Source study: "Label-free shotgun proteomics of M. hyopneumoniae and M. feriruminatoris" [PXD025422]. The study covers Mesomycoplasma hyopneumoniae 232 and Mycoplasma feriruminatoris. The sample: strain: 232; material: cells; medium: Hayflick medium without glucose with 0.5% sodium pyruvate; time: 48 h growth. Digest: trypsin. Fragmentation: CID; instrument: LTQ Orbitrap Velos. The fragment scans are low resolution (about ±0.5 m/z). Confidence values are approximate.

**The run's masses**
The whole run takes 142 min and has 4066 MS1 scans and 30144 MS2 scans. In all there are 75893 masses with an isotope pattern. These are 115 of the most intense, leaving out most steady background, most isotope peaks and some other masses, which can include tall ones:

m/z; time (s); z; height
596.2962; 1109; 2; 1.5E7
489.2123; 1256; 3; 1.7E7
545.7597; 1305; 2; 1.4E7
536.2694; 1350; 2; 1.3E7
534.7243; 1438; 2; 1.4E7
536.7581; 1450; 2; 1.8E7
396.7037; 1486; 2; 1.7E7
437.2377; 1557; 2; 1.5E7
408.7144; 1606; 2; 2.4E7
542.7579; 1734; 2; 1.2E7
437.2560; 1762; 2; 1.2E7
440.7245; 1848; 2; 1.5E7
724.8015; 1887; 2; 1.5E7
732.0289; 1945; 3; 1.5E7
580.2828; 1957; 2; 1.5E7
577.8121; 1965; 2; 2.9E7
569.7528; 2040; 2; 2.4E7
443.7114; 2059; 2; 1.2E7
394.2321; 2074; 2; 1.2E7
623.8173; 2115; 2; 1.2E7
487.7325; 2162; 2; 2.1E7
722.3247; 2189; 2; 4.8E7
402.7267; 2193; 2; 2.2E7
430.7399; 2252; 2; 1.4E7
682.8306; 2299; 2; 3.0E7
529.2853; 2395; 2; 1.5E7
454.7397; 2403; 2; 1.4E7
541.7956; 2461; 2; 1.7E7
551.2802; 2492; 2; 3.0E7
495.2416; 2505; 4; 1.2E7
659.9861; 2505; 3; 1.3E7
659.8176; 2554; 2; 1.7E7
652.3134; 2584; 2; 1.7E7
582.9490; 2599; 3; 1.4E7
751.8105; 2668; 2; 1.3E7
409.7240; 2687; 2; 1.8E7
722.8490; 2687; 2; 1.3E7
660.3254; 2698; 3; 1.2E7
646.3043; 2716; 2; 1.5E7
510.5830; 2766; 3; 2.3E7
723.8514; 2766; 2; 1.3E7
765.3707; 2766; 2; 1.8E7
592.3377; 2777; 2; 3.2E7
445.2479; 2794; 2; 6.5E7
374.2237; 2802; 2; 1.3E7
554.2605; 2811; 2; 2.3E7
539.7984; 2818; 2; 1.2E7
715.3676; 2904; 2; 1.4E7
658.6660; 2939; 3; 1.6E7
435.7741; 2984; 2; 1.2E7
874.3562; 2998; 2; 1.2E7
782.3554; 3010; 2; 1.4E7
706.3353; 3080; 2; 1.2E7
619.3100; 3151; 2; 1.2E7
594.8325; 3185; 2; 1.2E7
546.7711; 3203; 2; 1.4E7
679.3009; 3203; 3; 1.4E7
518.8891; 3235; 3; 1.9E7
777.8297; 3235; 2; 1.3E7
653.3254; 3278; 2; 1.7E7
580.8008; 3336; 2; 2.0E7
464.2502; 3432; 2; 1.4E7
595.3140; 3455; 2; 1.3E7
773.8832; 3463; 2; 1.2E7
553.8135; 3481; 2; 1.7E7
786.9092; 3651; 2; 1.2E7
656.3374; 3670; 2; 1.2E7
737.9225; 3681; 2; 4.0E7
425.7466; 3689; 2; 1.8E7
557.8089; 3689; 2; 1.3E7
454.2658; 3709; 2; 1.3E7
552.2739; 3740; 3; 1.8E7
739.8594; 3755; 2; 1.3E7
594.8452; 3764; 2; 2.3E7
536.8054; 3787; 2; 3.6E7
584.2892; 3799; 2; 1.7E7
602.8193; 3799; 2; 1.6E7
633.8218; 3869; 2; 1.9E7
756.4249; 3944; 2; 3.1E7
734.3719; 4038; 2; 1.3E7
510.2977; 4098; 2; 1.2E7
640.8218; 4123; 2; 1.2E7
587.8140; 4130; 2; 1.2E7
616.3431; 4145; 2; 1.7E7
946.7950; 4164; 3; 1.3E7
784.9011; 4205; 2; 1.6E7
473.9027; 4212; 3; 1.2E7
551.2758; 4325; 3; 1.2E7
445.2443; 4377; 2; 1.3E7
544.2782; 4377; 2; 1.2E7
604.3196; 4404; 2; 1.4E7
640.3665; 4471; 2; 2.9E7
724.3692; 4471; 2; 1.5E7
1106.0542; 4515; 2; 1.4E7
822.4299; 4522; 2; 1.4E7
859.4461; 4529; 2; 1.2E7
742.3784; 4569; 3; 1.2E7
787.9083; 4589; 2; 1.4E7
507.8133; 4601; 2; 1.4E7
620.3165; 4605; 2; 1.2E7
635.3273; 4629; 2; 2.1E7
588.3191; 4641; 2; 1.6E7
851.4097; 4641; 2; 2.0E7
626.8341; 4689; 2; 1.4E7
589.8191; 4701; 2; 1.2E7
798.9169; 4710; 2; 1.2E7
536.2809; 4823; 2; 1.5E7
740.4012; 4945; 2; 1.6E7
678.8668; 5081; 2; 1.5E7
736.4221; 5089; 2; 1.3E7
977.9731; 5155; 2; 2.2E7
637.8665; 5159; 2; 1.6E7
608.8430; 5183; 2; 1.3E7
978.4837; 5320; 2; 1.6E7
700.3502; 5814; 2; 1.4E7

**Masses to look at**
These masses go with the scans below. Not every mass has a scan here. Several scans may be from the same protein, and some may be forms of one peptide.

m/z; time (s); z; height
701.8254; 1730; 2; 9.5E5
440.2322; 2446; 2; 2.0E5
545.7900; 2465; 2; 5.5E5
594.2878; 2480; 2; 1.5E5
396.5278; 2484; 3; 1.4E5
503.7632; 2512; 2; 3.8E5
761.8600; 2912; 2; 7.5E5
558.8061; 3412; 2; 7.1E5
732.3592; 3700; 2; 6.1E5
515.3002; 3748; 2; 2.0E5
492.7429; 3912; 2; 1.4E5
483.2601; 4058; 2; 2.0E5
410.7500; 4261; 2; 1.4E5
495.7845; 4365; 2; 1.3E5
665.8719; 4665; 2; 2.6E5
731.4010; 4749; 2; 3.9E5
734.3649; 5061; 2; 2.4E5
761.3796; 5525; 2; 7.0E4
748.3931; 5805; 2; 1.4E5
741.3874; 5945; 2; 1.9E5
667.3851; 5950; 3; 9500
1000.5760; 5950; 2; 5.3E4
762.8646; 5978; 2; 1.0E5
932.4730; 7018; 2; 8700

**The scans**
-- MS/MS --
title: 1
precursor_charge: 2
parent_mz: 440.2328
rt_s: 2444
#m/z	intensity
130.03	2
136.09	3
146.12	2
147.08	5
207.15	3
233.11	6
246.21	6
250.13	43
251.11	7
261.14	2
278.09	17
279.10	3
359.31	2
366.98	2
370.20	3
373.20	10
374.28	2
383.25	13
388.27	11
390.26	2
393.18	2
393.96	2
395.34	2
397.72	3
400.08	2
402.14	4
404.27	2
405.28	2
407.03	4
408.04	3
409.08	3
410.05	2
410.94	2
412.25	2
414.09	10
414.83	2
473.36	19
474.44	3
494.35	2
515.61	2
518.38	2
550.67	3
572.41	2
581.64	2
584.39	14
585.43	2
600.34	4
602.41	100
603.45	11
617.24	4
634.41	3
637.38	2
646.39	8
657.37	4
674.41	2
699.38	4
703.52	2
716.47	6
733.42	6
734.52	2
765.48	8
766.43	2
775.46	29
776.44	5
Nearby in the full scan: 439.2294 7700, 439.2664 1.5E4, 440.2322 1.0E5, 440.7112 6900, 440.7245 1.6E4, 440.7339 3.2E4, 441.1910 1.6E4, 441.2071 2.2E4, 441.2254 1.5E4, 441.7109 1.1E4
Best match: NYENIVK
Certainty: probable
Identified fragments: 136.09 -> imm Y | 147.08 -> y1 | 246.21 -> y2 | 250.13 -> a2 | 261.14 -> b2-NH3 | 278.09 -> b2 | 359.31 -> y3 | 383.25 -> y6 2+ | 473.36 -> y4 | 474.44 -> y4 M+1 | 584.39 -> y5-H2O | 602.41 -> y5 | 603.45 -> y5 M+1 | 617.24 -> b5-NH3 | 634.41 -> b5 | 733.42 -> b6 | 734.52 -> b6 M+1 | 765.48 -> y6 | 766.43 -> y6 M+1

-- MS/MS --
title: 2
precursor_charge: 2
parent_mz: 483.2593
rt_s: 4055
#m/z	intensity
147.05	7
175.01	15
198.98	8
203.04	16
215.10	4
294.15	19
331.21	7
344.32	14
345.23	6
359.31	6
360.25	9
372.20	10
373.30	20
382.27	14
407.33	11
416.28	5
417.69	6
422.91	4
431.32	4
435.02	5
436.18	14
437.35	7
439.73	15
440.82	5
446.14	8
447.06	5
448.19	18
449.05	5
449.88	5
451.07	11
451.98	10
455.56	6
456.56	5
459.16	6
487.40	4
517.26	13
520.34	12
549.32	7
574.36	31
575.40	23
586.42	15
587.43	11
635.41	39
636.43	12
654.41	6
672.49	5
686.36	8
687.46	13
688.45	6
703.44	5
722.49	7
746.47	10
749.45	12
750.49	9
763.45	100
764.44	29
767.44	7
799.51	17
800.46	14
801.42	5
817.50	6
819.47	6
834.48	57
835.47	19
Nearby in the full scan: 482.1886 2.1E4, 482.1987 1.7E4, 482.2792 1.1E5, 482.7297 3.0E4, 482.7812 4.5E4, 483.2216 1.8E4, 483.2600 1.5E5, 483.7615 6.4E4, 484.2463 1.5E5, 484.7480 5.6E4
Best match: MAQDLLFK
Certainty: confident
Identified fragments: 147.05 -> y1 | 175.01 -> a2 | 203.04 -> b2 | 294.15 -> y2 | 331.21 -> b3 | 382.27 -> y6 2+ | 407.33 -> y3 | 446.14 -> b4 | 520.34 -> y4 | 635.41 -> y5 | 636.43 -> y5 M+1 | 654.41 -> b6-H2O | 763.45 -> y6 | 764.44 -> y6 M+1 | 817.50 -> y7-NH3 | 819.47 -> b7 | 834.48 -> y7 | 835.47 -> y7 M+1

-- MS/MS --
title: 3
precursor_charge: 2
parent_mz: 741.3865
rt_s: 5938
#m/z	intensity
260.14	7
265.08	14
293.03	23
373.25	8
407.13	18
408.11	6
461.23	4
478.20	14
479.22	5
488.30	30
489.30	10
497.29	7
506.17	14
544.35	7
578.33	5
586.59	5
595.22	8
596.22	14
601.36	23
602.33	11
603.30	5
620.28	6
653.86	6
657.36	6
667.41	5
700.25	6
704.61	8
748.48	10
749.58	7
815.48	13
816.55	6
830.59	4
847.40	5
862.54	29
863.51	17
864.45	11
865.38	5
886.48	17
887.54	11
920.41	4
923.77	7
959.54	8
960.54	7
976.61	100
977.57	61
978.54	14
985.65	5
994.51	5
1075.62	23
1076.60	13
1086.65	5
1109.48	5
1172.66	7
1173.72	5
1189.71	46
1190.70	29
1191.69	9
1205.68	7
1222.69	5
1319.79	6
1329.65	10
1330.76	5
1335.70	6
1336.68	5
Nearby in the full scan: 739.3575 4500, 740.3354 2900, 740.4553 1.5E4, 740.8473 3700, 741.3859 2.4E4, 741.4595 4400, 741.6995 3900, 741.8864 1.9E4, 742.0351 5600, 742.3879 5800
Best match: YENVNNFLDILK
Certainty: confident
Identified fragments: 260.14 -> y2 | 265.08 -> a2 | 293.03 -> b2 | 373.25 -> y3 | 407.13 -> b3 | 408.11 -> b3 M+1 | 478.20 -> a4 | 488.30 -> y4 | 489.30 -> y4 M+1 | 506.17 -> b4 | 601.36 -> y5 | 620.28 -> b5 | 748.48 -> y6 | 749.58 -> y6 M+1 | 862.54 -> y7 | 863.51 -> y7 M+1 | 959.54 -> y8-NH3 | 976.61 -> y8 | 977.57 -> y8 M+1 | 994.51 -> b8 | 1075.62 -> y9 | 1076.60 -> y9 M+1 | 1109.48 -> b9 | 1172.66 -> y10-NH3 | 1173.72 -> y10-NH3 M+1 | 1189.71 -> y10 | 1190.70 -> y10 M+1 | 1205.68 -> b10-NH3 | 1222.69 -> b10 | 1335.70 -> b11 | 1336.68 -> b11 M+1

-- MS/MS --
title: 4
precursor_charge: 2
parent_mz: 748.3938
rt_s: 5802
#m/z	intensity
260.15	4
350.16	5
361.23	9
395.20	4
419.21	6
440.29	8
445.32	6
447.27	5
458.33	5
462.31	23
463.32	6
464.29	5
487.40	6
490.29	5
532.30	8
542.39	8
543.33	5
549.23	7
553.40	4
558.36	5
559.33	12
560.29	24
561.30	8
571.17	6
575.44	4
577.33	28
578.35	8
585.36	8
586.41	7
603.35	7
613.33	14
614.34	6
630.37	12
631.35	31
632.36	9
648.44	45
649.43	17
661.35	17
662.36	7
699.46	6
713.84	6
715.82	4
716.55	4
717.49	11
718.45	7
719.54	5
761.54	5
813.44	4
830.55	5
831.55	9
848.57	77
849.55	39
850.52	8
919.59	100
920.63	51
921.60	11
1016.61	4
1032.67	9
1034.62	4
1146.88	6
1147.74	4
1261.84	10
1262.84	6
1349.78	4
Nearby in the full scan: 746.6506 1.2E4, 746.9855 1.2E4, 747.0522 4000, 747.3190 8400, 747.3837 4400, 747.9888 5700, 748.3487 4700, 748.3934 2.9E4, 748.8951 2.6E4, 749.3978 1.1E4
Best match: SFDNLALSWTTIK
Certainty: confident
Identified fragments: 260.15 -> y2 | 350.16 -> b3 | 361.23 -> y3 | 445.32 -> y4-NH3 | 447.27 -> b4-NH3 | 462.31 -> y4 | 463.32 -> y4 M+1 | 559.33 -> b5-H2O | 560.29 -> b5-NH3 | 561.30 -> b5-NH3 M+1 | 577.33 -> b5 | 578.35 -> b5 M+1 | 630.37 -> b6-H2O | 631.35 -> y11 2+ or b6-NH3 | 648.44 -> y5 | 649.43 -> y5 M+1 | 717.49 -> y6-H2O | 761.54 -> b7 | 831.55 -> y7-NH3 or b8-NH3 | 848.57 -> y7 | 849.55 -> y7 M+1 | 919.59 -> y8 | 920.63 -> y8 M+1 | 1016.61 -> b9-H2O | 1032.67 -> y9 | 1034.62 -> b9 | 1261.84 -> y11 | 1262.84 -> y11 M+1 | 1349.78 -> b12

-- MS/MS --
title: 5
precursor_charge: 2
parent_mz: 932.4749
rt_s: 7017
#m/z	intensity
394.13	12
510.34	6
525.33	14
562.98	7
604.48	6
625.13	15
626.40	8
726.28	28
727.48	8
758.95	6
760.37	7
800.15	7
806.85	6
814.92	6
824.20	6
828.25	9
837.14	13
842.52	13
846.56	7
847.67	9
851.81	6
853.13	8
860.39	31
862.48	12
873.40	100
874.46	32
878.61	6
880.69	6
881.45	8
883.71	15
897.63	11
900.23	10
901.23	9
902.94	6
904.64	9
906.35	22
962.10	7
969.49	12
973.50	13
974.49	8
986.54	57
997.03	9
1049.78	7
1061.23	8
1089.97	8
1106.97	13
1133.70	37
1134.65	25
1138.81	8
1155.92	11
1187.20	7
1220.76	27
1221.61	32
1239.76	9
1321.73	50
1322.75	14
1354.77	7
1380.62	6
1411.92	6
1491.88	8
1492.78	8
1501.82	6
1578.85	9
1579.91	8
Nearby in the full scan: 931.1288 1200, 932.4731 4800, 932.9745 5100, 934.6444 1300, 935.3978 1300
Best match: ATISGLTSFLFTDFSEK
Certainty: confident
Identified fragments: 510.34 -> y4 | 525.33 -> b6-H2O | 625.13 -> y5 | 626.40 -> b7-H2O | 726.28 -> y6 | 727.48 -> y6 M+1 | 846.56 -> y15 2+ | 860.39 -> b9-H2O | 873.40 -> y7 | 874.46 -> y7 M+1 | 878.61 -> b9 | 969.49 -> y8-NH3 | 973.50 -> b10-H2O | 974.49 -> b10-H2O M+1 | 986.54 -> y8 | 1133.70 -> y9 | 1134.65 -> y9 M+1 | 1138.81 -> b11 | 1220.76 -> y10 | 1221.61 -> b12-H2O | 1239.76 -> b12 | 1321.73 -> y11 | 1322.75 -> y11 M+1 | 1354.77 -> b13 | 1491.88 -> y13 | 1492.78 -> y13 M+1 | 1501.82 -> b14 | 1578.85 -> y14 | 1579.91 -> y14 M+1

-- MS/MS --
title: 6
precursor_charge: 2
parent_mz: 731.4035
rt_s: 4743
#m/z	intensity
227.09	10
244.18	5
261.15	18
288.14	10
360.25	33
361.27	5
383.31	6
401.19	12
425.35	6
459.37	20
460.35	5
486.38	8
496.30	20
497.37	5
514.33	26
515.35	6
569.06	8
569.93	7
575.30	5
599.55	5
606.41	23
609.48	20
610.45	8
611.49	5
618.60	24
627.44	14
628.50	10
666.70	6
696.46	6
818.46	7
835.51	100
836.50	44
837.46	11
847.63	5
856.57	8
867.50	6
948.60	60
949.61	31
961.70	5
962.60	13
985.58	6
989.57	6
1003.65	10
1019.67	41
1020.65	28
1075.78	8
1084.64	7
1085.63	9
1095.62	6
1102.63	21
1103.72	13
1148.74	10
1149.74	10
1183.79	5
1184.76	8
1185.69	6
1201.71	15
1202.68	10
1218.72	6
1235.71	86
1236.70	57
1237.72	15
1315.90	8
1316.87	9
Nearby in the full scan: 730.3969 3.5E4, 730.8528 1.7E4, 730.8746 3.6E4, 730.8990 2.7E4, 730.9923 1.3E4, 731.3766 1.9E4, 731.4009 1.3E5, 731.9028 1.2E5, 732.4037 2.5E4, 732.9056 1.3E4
Best match: IISEAINDFVVNK
Certainty: confident
Identified fragments: 227.09 -> b2 | 244.18 -> y2-NH3 | 261.15 -> y2 | 360.25 -> y3 | 425.35 -> b4-H2O | 459.37 -> y4 | 460.35 -> y4 M+1 | 486.38 -> a5 | 496.30 -> b5-H2O | 497.37 -> b5-H2O M+1 | 514.33 -> b5 | 515.35 -> b5 M+1 | 606.41 -> y5 | 609.48 -> b6-H2O or y11-H2O 2+ | 618.60 -> y11 2+ | 627.44 -> b6 | 818.46 -> y7-NH3 | 835.51 -> y7 | 836.50 -> y7 M+1 | 856.57 -> b8 | 948.60 -> y8 | 949.61 -> y8 M+1 | 985.58 -> b9-H2O | 1003.65 -> b9 | 1019.67 -> y9 | 1020.65 -> y9 M+1 | 1084.64 -> b10-H2O | 1085.63 -> b10-NH3 | 1102.63 -> b10 | 1103.72 -> b10 M+1 | 1148.74 -> y10 | 1183.79 -> b11-H2O | 1184.76 -> b11-NH3 | 1185.69 -> b11-NH3 M+1 | 1201.71 -> b11 | 1202.68 -> b11 M+1 | 1218.72 -> y11-NH3 | 1235.71 -> y11 | 1236.70 -> y11 M+1 | 1315.90 -> b12

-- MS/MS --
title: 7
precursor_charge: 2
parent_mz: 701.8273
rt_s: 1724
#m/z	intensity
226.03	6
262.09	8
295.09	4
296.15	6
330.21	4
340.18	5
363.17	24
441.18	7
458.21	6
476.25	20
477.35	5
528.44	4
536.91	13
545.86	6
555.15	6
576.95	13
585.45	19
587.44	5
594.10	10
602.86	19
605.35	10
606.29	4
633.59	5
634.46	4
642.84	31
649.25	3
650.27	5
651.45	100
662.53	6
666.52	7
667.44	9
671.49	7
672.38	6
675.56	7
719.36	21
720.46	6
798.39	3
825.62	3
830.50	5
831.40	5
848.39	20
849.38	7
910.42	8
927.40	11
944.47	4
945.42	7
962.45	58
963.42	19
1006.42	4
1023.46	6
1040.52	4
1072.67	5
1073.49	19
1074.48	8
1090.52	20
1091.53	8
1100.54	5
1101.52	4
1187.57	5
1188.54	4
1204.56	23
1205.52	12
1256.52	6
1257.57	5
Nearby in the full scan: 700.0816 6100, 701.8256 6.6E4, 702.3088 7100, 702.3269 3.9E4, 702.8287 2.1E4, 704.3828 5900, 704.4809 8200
Best match: TPNQNENELTDK
Certainty: confident
Identified fragments: 262.09 -> y2 | 295.09 -> b3-H2O | 296.15 -> b3-NH3 | 363.17 -> y3 | 441.18 -> b4 | 458.21 -> y4-H2O | 476.25 -> y4 | 477.35 -> y4 M+1 | 536.91 -> y9-H2O 2+ | 545.86 -> y9 2+ | 555.15 -> b5 | 602.86 -> y10 2+ | 605.35 -> y5 | 606.29 -> y5 M+1 | 651.45 -> y11 2+ | 719.36 -> y6 | 720.46 -> y6 M+1 | 798.39 -> b7 | 848.39 -> y7 | 849.38 -> y7 M+1 | 910.42 -> b8-NH3 | 927.40 -> b8 | 944.47 -> y8-H2O | 945.42 -> y8-NH3 | 962.45 -> y8 | 963.42 -> y8 M+1 | 1023.46 -> b9-NH3 | 1040.52 -> b9 | 1073.49 -> y9-NH3 | 1074.48 -> y9-NH3 M+1 | 1090.52 -> y9 | 1091.53 -> y9 M+1 | 1187.57 -> y10-NH3 | 1188.54 -> y10-NH3 M+1 | 1204.56 -> y10 | 1205.52 -> y10 M+1 | 1256.52 -> b11 | 1257.57 -> b11 M+1

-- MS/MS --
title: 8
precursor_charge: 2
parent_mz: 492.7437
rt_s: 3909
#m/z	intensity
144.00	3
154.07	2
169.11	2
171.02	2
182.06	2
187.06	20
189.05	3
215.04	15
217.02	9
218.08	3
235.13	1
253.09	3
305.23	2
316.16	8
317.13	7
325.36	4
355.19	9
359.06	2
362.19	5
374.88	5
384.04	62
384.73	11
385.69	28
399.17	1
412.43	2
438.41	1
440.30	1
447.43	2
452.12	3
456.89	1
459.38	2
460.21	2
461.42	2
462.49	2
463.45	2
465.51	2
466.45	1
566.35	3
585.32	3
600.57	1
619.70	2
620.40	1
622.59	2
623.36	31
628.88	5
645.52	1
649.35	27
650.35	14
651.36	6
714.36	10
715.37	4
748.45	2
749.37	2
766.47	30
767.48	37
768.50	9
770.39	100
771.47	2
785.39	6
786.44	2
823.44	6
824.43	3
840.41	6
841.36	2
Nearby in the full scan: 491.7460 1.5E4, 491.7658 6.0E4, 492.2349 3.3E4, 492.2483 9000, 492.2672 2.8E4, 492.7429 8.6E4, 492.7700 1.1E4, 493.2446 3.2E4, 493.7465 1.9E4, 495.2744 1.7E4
Best match: DVFGNFSAK
Certainty: confident
Identified fragments: 187.06 -> a2 | 215.04 -> b2 | 305.23 -> y3 | 362.19 -> b3 | 385.69 -> y7 2+ | 566.35 -> y5 | 623.36 -> y6 | 767.48 -> b7 | 768.50 -> b7 M+1 | 770.39 -> y7 | 771.47 -> y7 M+1

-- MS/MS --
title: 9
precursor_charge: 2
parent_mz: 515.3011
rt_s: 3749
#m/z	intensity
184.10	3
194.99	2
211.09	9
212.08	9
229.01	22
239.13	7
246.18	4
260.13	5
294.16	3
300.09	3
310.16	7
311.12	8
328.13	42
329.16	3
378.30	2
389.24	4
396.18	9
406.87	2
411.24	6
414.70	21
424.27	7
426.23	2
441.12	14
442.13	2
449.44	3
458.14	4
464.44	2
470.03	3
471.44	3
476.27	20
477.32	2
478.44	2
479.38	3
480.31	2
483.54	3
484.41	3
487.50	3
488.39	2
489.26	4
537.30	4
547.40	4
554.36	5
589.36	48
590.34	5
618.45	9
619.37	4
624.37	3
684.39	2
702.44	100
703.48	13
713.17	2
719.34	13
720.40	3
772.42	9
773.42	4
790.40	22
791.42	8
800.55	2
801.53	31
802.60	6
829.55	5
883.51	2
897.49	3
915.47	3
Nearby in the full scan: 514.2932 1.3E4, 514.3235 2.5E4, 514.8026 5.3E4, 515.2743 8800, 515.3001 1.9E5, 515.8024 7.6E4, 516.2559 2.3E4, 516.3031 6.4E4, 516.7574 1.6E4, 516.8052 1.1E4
Best match: NNVILSEIK
Certainty: confident
Identified fragments: 211.09 -> b2-H2O | 212.08 -> b2-NH3 | 229.01 -> b2 | 260.13 -> y2 | 300.09 -> a3 | 310.16 -> b3-H2O | 311.12 -> b3-NH3 | 328.13 -> b3 | 389.24 -> y3 | 424.27 -> b4-NH3 | 441.12 -> b4 | 442.13 -> b4 M+1 | 476.27 -> y4 | 477.32 -> y4 M+1 | 537.30 -> b5-NH3 | 554.36 -> b5 | 589.36 -> y5 | 590.34 -> y5 M+1 | 624.37 -> b6-NH3 | 684.39 -> y6-H2O | 702.44 -> y6 | 703.48 -> y6 M+1 | 801.53 -> y7 | 802.60 -> y7 M+1 | 883.51 -> b8 | 897.49 -> y8-H2O | 915.47 -> y8

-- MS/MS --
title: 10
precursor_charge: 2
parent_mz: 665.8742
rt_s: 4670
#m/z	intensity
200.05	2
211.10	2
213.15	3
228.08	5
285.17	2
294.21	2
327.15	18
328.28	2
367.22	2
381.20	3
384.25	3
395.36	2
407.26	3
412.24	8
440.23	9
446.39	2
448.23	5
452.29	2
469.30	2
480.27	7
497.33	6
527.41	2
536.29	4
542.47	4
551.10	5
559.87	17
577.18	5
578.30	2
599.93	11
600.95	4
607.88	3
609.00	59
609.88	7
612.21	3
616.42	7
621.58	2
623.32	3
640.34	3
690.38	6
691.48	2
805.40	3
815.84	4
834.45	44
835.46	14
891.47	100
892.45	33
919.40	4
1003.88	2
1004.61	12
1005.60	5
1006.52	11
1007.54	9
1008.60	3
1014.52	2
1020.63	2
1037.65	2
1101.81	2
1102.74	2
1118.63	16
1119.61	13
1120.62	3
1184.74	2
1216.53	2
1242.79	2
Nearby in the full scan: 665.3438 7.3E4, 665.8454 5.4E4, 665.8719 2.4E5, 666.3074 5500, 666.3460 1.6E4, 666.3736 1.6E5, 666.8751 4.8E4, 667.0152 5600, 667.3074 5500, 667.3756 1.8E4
Best match: VLNLGPNSEIFK
Certainty: confident
Identified fragments: 213.15 -> b2 | 294.21 -> y2 | 327.15 -> b3 | 407.26 -> y3 | 412.24 -> a4 | 440.23 -> b4 | 446.39 -> y8 2+ | 469.30 -> a5 | 480.27 -> b5-NH3 | 497.33 -> b5 | 536.29 -> y4 | 559.87 -> y10 2+ | 616.42 -> y11 2+ | 623.32 -> y5 | 690.38 -> b7-H2O | 834.45 -> y7 | 835.46 -> y7 M+1 | 891.47 -> y8 | 892.45 -> y8 M+1 | 1004.61 -> y9 | 1005.60 -> y9 M+1 | 1037.65 -> b10 | 1118.63 -> y10 | 1119.61 -> y10 M+1 | 1184.74 -> b11

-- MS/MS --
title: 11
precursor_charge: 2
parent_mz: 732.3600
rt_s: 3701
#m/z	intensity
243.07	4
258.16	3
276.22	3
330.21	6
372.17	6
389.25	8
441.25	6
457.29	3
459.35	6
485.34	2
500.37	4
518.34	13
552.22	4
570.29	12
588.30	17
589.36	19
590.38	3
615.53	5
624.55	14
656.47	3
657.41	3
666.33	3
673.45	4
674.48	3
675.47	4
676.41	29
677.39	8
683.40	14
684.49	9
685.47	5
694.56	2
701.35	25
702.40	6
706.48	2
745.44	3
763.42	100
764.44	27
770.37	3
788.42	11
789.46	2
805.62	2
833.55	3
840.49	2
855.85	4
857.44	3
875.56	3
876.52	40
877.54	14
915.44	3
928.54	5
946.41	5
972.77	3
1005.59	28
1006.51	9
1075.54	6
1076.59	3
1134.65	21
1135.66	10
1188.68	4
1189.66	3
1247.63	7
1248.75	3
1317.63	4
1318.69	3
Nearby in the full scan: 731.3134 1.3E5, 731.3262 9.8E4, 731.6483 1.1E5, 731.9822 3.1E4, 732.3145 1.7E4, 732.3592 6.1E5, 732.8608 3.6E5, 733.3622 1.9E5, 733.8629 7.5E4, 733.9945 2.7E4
Best match: SEIEEISSAEIEK
Certainty: confident
Identified fragments: 258.16 -> y2-H2O | 276.22 -> y2 | 330.21 -> b3 | 372.17 -> y3-NH3 | 389.25 -> y3 | 441.25 -> b4-H2O | 459.35 -> b4 | 500.37 -> y4-H2O | 518.34 -> y4 | 570.29 -> b5-H2O | 588.30 -> b5 | 589.36 -> y5 | 590.38 -> y5 M+1 | 624.55 -> y11 2+ | 676.41 -> y6 | 677.39 -> y6 M+1 | 683.40 -> b6-H2O | 701.35 -> b6 | 702.40 -> b6 M+1 | 745.44 -> y7-H2O | 763.42 -> y7 | 764.44 -> y7 M+1 | 770.37 -> b7-H2O | 788.42 -> b7 | 789.46 -> b7 M+1 | 857.44 -> b8-H2O | 875.56 -> b8 | 876.52 -> y8 | 877.54 -> y8 M+1 | 928.54 -> b9-H2O | 946.41 -> b9 | 1005.59 -> y9 | 1006.51 -> y9 M+1 | 1075.54 -> b10 | 1076.59 -> b10 M+1 | 1134.65 -> y10 | 1135.66 -> y10 M+1 | 1188.68 -> b11 | 1189.66 -> b11 M+1 | 1247.63 -> y11 | 1248.75 -> y11 M+1 | 1317.63 -> b12 | 1318.69 -> b12 M+1

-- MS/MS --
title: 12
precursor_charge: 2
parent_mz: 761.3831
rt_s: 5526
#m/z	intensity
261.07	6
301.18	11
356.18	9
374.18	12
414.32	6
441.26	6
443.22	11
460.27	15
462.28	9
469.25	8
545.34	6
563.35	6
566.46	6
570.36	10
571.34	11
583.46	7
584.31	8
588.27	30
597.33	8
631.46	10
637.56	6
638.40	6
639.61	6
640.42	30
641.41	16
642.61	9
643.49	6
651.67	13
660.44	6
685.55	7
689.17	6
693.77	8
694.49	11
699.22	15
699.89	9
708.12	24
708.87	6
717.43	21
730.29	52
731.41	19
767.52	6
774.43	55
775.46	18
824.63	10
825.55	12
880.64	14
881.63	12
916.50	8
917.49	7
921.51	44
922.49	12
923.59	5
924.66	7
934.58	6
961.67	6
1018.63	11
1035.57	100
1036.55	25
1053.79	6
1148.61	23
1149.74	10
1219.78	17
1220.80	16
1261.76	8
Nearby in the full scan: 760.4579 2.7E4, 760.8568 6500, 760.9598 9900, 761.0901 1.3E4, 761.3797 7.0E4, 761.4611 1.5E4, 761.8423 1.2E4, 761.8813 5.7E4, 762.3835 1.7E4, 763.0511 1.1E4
Best match: EMLINFWQQNAK
Certainty: confident
Identified fragments: 261.07 -> b2 | 356.18 -> b3-H2O | 374.18 -> b3 | 443.22 -> y4-NH3 | 460.27 -> y4 | 469.25 -> b4-H2O | 570.36 -> y5-H2O | 571.34 -> y5-NH3 | 583.46 -> b5-H2O | 584.31 -> b5-NH3 | 588.27 -> y5 | 631.46 -> y10 2+ | 730.29 -> b6-H2O | 774.43 -> y6 | 775.46 -> y6 M+1 | 916.50 -> b7-H2O | 921.51 -> y7 | 922.49 -> y7 M+1 | 934.58 -> b7 | 1035.57 -> y8 | 1036.55 -> y8 M+1 | 1148.61 -> y9 | 1149.74 -> y9 M+1 | 1261.76 -> y10

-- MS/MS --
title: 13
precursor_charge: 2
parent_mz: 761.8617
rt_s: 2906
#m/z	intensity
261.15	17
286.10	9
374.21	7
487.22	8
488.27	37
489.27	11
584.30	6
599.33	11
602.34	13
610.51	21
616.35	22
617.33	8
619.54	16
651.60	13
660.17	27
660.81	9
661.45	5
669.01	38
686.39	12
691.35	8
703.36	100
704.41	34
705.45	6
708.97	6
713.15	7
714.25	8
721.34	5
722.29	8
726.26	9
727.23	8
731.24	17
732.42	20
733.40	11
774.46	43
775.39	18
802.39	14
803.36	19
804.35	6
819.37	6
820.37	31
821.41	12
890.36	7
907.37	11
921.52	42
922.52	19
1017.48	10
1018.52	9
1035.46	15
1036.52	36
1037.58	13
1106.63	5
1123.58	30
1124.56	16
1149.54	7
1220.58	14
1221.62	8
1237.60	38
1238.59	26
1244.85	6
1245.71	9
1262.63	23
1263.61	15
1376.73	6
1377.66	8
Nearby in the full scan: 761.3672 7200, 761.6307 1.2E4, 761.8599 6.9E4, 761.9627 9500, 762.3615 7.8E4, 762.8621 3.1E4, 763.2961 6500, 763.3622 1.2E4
Best match: DAVNSDFASQNINK
Certainty: confident
Identified fragments: 261.15 -> y2 | 286.10 -> b3 | 374.21 -> y3 | 487.22 -> b5 | 488.27 -> y4 | 489.27 -> y4 M+1 | 584.30 -> b6-H2O | 599.33 -> y5-NH3 | 602.34 -> b6 | 616.35 -> y5 | 617.33 -> y5 M+1 | 619.54 -> y11 2+ | 669.01 -> y12 2+ | 686.39 -> y6-NH3 | 703.36 -> y6 | 704.41 -> y6 M+1 | 721.34 -> a7 | 731.24 -> b7-H2O | 774.46 -> y7 | 775.39 -> y7 M+1 | 802.39 -> b8-H2O | 803.36 -> b8-NH3 | 804.35 -> b8-NH3 M+1 | 820.37 -> b8 | 821.41 -> b8 M+1 | 890.36 -> b9-NH3 | 907.37 -> b9 | 921.52 -> y8 | 922.52 -> y8 M+1 | 1017.48 -> b10-H2O | 1035.46 -> b10 | 1036.52 -> y9 | 1037.58 -> y9 M+1 | 1106.63 -> y10-NH3 | 1123.58 -> y10 | 1124.56 -> y10 M+1 | 1149.54 -> b11 | 1220.58 -> y11-NH3 | 1221.62 -> y11-NH3 M+1 | 1237.60 -> y11 | 1238.59 -> y11 M+1 | 1262.63 -> b12 | 1263.61 -> b12 M+1 | 1376.73 -> b13

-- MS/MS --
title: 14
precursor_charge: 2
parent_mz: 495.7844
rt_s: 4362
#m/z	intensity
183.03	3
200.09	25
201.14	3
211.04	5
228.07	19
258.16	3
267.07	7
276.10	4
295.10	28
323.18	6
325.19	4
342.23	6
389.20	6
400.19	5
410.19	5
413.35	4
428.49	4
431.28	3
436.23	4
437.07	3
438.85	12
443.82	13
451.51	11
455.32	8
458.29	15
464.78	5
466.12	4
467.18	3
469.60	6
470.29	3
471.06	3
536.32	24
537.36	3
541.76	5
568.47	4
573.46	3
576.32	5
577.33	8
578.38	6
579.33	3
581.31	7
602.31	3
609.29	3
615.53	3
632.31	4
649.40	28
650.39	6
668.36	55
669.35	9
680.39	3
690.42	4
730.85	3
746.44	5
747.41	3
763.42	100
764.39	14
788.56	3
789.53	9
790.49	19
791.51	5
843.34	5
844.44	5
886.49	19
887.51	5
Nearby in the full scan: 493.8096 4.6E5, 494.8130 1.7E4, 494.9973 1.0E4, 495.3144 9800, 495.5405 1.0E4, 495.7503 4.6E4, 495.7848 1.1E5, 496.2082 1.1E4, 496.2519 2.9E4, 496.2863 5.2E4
Best match: NLNIFIEK
Certainty: confident
Identified fragments: 200.09 -> a2 | 211.04 -> b2-NH3 | 228.07 -> b2 | 258.16 -> y2-H2O | 276.10 -> y2 | 342.23 -> b3 | 389.20 -> y3 | 438.85 -> y7 2+ | 455.32 -> b4 | 536.32 -> y4 | 537.36 -> y4 M+1 | 602.31 -> b5 | 649.40 -> y5 | 650.39 -> y5 M+1 | 746.44 -> y6-NH3 | 747.41 -> y6-NH3 M+1 | 763.42 -> y6 | 764.39 -> y6 M+1 | 844.44 -> b7

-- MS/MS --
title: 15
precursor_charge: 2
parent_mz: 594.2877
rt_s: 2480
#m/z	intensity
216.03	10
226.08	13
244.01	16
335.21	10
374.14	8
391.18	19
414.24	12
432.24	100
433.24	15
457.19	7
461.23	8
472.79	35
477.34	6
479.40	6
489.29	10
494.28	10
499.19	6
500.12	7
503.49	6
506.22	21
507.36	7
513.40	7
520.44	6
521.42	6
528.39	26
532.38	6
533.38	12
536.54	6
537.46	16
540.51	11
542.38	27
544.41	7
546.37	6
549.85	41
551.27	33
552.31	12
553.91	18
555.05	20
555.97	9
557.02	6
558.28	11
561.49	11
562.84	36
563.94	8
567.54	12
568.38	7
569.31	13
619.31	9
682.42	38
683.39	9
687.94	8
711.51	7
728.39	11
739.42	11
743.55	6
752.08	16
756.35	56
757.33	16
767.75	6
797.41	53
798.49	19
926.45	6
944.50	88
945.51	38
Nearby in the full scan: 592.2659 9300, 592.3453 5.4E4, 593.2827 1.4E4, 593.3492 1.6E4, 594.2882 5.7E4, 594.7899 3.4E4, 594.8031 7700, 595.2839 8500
Best match: NEFDIHPSTK
Certainty: confident
Identified fragments: 216.03 -> a2 | 226.08 -> b2-H2O | 244.01 -> b2 | 335.21 -> y3 | 374.14 -> b3-NH3 | 391.18 -> b3 | 414.24 -> y4-H2O | 432.24 -> y4 | 433.24 -> y4 M+1 | 472.79 -> y8 2+ | 506.22 -> b4 | 507.36 -> b4 M+1 | 537.46 -> y9 2+ | 569.31 -> y5 | 619.31 -> b5 | 682.42 -> y6 | 683.39 -> y6 M+1 | 728.39 -> a6 | 756.35 -> b6 | 757.33 -> b6 M+1 | 797.41 -> y7 | 798.49 -> y7 M+1 | 926.45 -> y8-H2O | 944.50 -> y8 | 945.51 -> y8 M+1

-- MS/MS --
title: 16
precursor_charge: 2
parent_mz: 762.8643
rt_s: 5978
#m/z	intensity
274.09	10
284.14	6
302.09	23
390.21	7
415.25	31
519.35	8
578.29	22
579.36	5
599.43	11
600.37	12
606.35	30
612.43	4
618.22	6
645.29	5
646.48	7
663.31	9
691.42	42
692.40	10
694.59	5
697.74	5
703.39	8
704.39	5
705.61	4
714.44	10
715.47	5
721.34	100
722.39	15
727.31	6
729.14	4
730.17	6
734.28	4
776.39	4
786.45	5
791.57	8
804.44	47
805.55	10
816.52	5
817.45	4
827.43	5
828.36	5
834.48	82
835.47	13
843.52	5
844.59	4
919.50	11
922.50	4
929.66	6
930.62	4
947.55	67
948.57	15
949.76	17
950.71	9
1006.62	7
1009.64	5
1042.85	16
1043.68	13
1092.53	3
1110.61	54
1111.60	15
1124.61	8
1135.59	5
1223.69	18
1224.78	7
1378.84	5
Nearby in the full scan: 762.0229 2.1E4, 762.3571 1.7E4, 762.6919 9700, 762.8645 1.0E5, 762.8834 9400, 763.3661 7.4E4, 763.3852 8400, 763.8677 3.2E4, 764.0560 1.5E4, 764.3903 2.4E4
Best match: DWLYLLDSENEK
Certainty: confident
Identified fragments: 274.09 -> a2 | 284.14 -> b2-H2O | 302.09 -> b2 | 390.21 -> y3 | 415.25 -> b3 | 519.35 -> y4 | 578.29 -> b4 | 579.36 -> b4 M+1 | 606.35 -> y5 | 612.43 -> y10 2+ | 663.31 -> a5 | 691.42 -> b5 | 692.40 -> b5 M+1 | 703.39 -> y6-H2O | 721.34 -> y6 | 722.39 -> y6 M+1 | 786.45 -> b6-H2O | 804.44 -> b6 | 805.55 -> b6 M+1 | 816.52 -> y7-H2O | 834.48 -> y7 | 835.47 -> y7 M+1 | 919.50 -> b7 | 929.66 -> y8-H2O | 930.62 -> y8-H2O M+1 | 947.55 -> y8 | 948.57 -> y8 M+1 | 1006.62 -> b8 | 1092.53 -> y9-H2O | 1110.61 -> y9 | 1111.60 -> y9 M+1 | 1135.59 -> b9 | 1223.69 -> y10 | 1224.78 -> y10 M+1

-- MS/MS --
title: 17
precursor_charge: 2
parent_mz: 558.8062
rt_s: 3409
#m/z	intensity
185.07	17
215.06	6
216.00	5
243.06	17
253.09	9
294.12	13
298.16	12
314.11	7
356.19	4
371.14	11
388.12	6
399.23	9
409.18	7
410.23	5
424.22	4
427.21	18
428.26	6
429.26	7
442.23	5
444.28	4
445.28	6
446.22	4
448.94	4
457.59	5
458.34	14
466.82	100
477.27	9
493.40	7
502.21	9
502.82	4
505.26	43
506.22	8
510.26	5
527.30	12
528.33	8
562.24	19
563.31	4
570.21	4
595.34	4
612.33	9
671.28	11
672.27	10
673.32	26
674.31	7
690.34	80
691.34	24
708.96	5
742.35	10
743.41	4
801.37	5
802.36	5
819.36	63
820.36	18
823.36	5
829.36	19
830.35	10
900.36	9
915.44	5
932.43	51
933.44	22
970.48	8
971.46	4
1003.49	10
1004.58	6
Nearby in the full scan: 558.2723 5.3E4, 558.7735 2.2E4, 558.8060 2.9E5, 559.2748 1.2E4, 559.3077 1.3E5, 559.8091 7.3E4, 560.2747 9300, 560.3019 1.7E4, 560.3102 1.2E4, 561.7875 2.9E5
Best match: LALEQGPNFK
Certainty: confident
Identified fragments: 185.07 -> b2 | 294.12 -> y2 | 298.16 -> b3 | 399.23 -> a4 | 409.18 -> b4-H2O | 427.21 -> b4 | 428.26 -> b4 M+1 | 466.82 -> y8 2+ | 502.21 -> y9 2+ | 505.26 -> y4 | 506.22 -> y4 M+1 | 527.30 -> a5 | 562.24 -> y5 | 563.31 -> y5 M+1 | 595.34 -> b6-NH3 | 612.33 -> b6 | 673.32 -> y6-NH3 | 674.31 -> y6-NH3 M+1 | 690.34 -> y6 | 801.37 -> y7-H2O | 819.36 -> y7 | 820.36 -> y7 M+1 | 823.36 -> b8 | 915.44 -> y8-NH3 | 932.43 -> y8 | 933.44 -> y8 M+1 | 970.48 -> b9 | 971.46 -> b9 M+1 | 1003.49 -> y9 | 1004.58 -> y9 M+1

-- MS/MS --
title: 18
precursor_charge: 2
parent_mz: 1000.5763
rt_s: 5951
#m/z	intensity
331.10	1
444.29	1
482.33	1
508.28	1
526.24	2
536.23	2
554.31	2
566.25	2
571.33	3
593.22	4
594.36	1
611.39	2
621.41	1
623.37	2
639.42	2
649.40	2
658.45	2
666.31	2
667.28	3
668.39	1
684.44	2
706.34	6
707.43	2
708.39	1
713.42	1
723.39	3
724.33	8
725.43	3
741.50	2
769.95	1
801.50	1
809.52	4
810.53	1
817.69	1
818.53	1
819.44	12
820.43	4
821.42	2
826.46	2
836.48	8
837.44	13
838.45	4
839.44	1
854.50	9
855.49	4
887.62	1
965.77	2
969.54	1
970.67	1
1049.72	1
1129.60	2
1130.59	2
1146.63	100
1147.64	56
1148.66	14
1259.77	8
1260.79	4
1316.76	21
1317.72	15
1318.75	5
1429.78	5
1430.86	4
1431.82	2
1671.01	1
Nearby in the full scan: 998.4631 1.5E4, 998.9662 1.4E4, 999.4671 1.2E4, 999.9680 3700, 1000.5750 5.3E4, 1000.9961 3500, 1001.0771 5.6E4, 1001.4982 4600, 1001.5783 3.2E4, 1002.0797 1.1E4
Best match: LLTNELGLPNNYTIIALK
Certainty: confident
Identified fragments: 444.29 -> y4 | 571.33 -> b5 | 658.45 -> y6 | 666.31 -> b6-H2O | 667.28 -> b6-NH3 | 668.39 -> b6-NH3 M+1 | 706.34 -> y13-H2O 2+ | 723.39 -> b7-H2O | 724.33 -> b7-NH3 | 725.43 -> b7-NH3 M+1 | 741.50 -> b7 | 836.48 -> b8-H2O | 837.44 -> b8-NH3 | 838.45 -> b8-NH3 M+1 | 854.50 -> b8 | 855.49 -> b8 M+1 | 1129.60 -> y10-NH3 | 1130.59 -> y10-NH3 M+1 | 1146.63 -> y10 | 1147.64 -> y10 M+1 | 1259.77 -> y11 | 1260.79 -> y11 M+1 | 1316.76 -> y12 | 1317.72 -> y12 M+1 | 1429.78 -> y13 | 1430.86 -> y13 M+1

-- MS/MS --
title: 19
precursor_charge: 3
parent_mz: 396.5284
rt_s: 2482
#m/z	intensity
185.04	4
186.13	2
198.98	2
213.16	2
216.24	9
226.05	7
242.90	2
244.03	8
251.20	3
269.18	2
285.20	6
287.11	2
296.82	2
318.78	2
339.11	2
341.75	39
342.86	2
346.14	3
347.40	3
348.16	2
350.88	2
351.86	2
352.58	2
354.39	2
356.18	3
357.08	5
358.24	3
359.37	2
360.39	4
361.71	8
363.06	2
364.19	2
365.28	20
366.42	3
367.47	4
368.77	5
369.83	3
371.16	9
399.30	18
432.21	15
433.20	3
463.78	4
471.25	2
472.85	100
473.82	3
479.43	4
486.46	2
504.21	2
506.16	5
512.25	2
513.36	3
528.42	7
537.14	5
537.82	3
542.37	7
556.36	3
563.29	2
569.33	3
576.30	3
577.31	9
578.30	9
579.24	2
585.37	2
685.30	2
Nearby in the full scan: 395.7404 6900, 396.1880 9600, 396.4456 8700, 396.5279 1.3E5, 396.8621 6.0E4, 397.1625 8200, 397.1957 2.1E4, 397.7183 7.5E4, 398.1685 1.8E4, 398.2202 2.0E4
The same neutral mass as scan 15, in a different charge state and at about the same time. Recurring here: that scan's b2, b4, y4, y5 and y8 2+.
Best match: NEFDIHPSTK
Certainty: confident
Identified fragments: 244.03 -> b2 | 341.75 -> y6 2+ | 399.30 -> y7 2+ | 432.21 -> y4 | 433.20 -> y4 M+1 | 472.85 -> y8 2+ | 506.16 -> b4 | 569.33 -> y5

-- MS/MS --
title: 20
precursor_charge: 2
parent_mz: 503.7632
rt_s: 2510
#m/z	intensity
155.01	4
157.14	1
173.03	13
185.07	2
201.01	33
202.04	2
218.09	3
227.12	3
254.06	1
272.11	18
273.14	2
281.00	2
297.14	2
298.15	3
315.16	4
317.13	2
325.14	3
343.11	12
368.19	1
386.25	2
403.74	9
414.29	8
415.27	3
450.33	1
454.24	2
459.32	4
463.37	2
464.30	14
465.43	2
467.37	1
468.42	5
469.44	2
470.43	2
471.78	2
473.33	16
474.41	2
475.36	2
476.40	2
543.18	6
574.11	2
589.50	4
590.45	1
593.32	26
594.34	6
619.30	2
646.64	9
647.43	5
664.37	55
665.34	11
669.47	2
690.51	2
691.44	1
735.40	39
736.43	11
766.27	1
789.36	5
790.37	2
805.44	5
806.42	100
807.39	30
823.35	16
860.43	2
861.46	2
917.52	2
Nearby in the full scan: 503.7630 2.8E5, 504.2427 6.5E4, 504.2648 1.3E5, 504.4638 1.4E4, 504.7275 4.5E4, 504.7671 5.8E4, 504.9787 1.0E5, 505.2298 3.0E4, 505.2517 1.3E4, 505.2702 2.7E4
Best match: AEAAAEFVAK
Certainty: confident
Identified fragments: 173.03 -> a2 | 201.01 -> b2 | 218.09 -> y2 | 272.11 -> b3 | 315.16 -> a4 | 325.14 -> b4-H2O | 343.11 -> b4 | 403.74 -> y8 2+ | 414.29 -> b5 | 415.27 -> b5 M+1 | 464.30 -> y4 | 465.43 -> y4 M+1 | 468.42 -> y9 2+ | 543.18 -> b6 | 593.32 -> y5 | 594.34 -> y5 M+1 | 664.37 -> y6 | 665.34 -> y6 M+1 | 735.40 -> y7 | 736.43 -> y7 M+1 | 806.42 -> y8 | 807.39 -> y8 M+1 | 860.43 -> b9 | 917.52 -> y9-H2O

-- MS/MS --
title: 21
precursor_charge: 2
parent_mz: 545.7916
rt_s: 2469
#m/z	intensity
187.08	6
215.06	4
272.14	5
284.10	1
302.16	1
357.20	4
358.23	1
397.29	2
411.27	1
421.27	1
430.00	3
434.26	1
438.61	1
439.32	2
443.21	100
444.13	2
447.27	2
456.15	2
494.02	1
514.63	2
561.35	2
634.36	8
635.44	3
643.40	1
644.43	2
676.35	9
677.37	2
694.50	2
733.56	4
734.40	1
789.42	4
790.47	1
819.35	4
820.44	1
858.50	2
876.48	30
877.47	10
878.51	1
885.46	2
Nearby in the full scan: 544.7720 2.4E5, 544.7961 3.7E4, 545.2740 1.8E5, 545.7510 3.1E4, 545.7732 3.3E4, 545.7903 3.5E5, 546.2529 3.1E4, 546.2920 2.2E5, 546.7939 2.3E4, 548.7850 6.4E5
Best match: TLSIDNSVNK
Certainty: probable
Identified fragments: 187.08 -> a2 | 215.06 -> b2 | 272.14 -> y5-H2O 2+ | 561.35 -> y5 | 676.35 -> y6 | 677.37 -> y6 M+1 | 789.42 -> y7 | 790.47 -> y7 M+1 | 876.48 -> y8 | 877.47 -> y8 M+1

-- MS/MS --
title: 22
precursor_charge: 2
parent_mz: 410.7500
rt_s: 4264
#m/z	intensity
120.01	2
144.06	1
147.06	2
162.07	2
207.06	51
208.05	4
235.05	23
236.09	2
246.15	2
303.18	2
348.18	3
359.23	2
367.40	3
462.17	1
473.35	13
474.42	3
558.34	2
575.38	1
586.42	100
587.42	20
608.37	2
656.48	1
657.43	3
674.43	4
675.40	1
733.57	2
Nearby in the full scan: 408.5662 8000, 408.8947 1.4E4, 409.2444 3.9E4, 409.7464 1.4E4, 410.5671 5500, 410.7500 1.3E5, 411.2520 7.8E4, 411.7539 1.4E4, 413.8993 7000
Best match: SFLNIVK
Certainty: confident
Identified fragments: 147.06 -> y1 | 207.06 -> a2 | 235.05 -> b2 | 246.15 -> y2 | 348.18 -> b3 | 359.23 -> y3 | 367.40 -> y6 2+ | 473.35 -> y4 | 474.42 -> y4 M+1 | 558.34 -> b5-NH3 | 575.38 -> b5 | 586.42 -> y5 | 587.42 -> y5 M+1 | 657.43 -> b6-NH3 | 674.43 -> b6 | 675.40 -> b6 M+1

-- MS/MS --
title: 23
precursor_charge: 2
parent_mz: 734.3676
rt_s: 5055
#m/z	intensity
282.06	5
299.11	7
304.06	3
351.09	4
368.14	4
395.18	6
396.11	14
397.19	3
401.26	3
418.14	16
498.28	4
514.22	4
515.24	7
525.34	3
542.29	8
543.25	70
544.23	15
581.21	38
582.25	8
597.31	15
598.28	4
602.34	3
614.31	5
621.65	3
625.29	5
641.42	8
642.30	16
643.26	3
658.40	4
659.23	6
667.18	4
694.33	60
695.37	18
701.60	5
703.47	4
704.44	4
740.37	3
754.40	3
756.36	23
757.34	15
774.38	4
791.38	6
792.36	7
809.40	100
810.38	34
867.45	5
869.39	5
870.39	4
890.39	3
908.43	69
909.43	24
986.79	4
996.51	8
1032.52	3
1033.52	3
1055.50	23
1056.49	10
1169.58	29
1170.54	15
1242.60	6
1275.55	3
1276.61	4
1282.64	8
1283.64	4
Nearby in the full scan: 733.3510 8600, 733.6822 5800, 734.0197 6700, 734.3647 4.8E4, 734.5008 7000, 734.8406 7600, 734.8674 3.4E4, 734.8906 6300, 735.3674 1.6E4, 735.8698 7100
Best match: QGINFVDLYNER
Certainty: confident
Identified fragments: 282.06 -> b3-NH3 | 299.11 -> b3 | 304.06 -> y2 | 395.18 -> b4-H2O | 396.11 -> b4-NH3 | 397.19 -> b4-NH3 M+1 | 401.26 -> y3-NH3 | 418.14 -> y3 | 542.29 -> b5-H2O | 543.25 -> b5-NH3 | 544.23 -> b5-NH3 M+1 | 581.21 -> y4 | 582.25 -> y4 M+1 | 641.42 -> b6-H2O | 642.30 -> b6-NH3 | 643.26 -> b6-NH3 M+1 | 659.23 -> b6 | 694.33 -> y5 | 695.37 -> y5 M+1 | 756.36 -> b7-H2O | 774.38 -> b7 | 791.38 -> y6-H2O | 792.36 -> y6-NH3 | 809.40 -> y6 | 810.38 -> y6 M+1 | 869.39 -> b8-H2O | 890.39 -> y7-H2O | 908.43 -> y7 | 909.43 -> y7 M+1 | 1032.52 -> b9-H2O | 1033.52 -> b9-NH3 | 1055.50 -> y8 | 1056.49 -> y8 M+1 | 1169.58 -> y9 | 1170.54 -> y9 M+1 | 1275.55 -> b11-H2O | 1276.61 -> b11-NH3 | 1282.64 -> y10 | 1283.64 -> y10 M+1

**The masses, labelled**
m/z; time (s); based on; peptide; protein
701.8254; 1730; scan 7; TPNQNENELTDK; mhp539
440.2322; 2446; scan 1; NYENIVK; mhp539
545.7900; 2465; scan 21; TLSIDNSVNK; mhp539
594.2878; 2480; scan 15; NEFDIHPSTK; mhp539
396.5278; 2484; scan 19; NEFDIHPSTK; mhp539
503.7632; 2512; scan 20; AEAAAEFVAK; mhp539
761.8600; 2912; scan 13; DAVNSDFASQNINK; mhp539
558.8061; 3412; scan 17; LALEQGPNFK; mhp539
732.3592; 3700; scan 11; SEIEEISSAEIEK; mhp539
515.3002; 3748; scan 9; NNVILSEIK; mhp539
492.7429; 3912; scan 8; DVFGNFSAK; mhp539
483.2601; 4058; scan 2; MAQDLLFK; mhp539
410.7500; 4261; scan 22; SFLNIVK; mhp539
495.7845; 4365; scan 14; NLNIFIEK; mhp539
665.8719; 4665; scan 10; VLNLGPNSEIFK; mhp539
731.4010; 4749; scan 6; IISEAINDFVVNK; mhp539
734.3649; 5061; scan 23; QGINFVDLYNER; mhp539
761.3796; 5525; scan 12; EMLINFWQQNAK; mhp539
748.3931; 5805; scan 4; SFDNLALSWTTIK; mhp539
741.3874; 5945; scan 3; YENVNNFLDILK; mhp539
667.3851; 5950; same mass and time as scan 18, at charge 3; LLTNELGLPNNYTIIALK; mhp539
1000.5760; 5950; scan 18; LLTNELGLPNNYTIIALK; mhp539
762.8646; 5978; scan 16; DWLYLLDSENEK; mhp539
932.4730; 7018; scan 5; ATISGLTSFLFTDFSEK; mhp539

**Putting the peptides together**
- Scans 1, 2, 3, 4, 5, 6, 7, 8, 9, 10, 11, 12, 13, 14, 15, 16, 17, 18, 19, 20, 21, 22 and 23: 22 peptides of Uncharacterized protein (mhp539, Q600B7, Mesomycoplasma hyopneumoniae). These scans cover residues 41-52, 63-71, 124-148, 177-185, 229-238, 249-256, 285-302, 315-326, 338-347, 352-369, 393-414, 420-432, 470-481, 522-538, 546-559, 620-631, 639-645, 711-717 and 822-834 of its 1973 residues.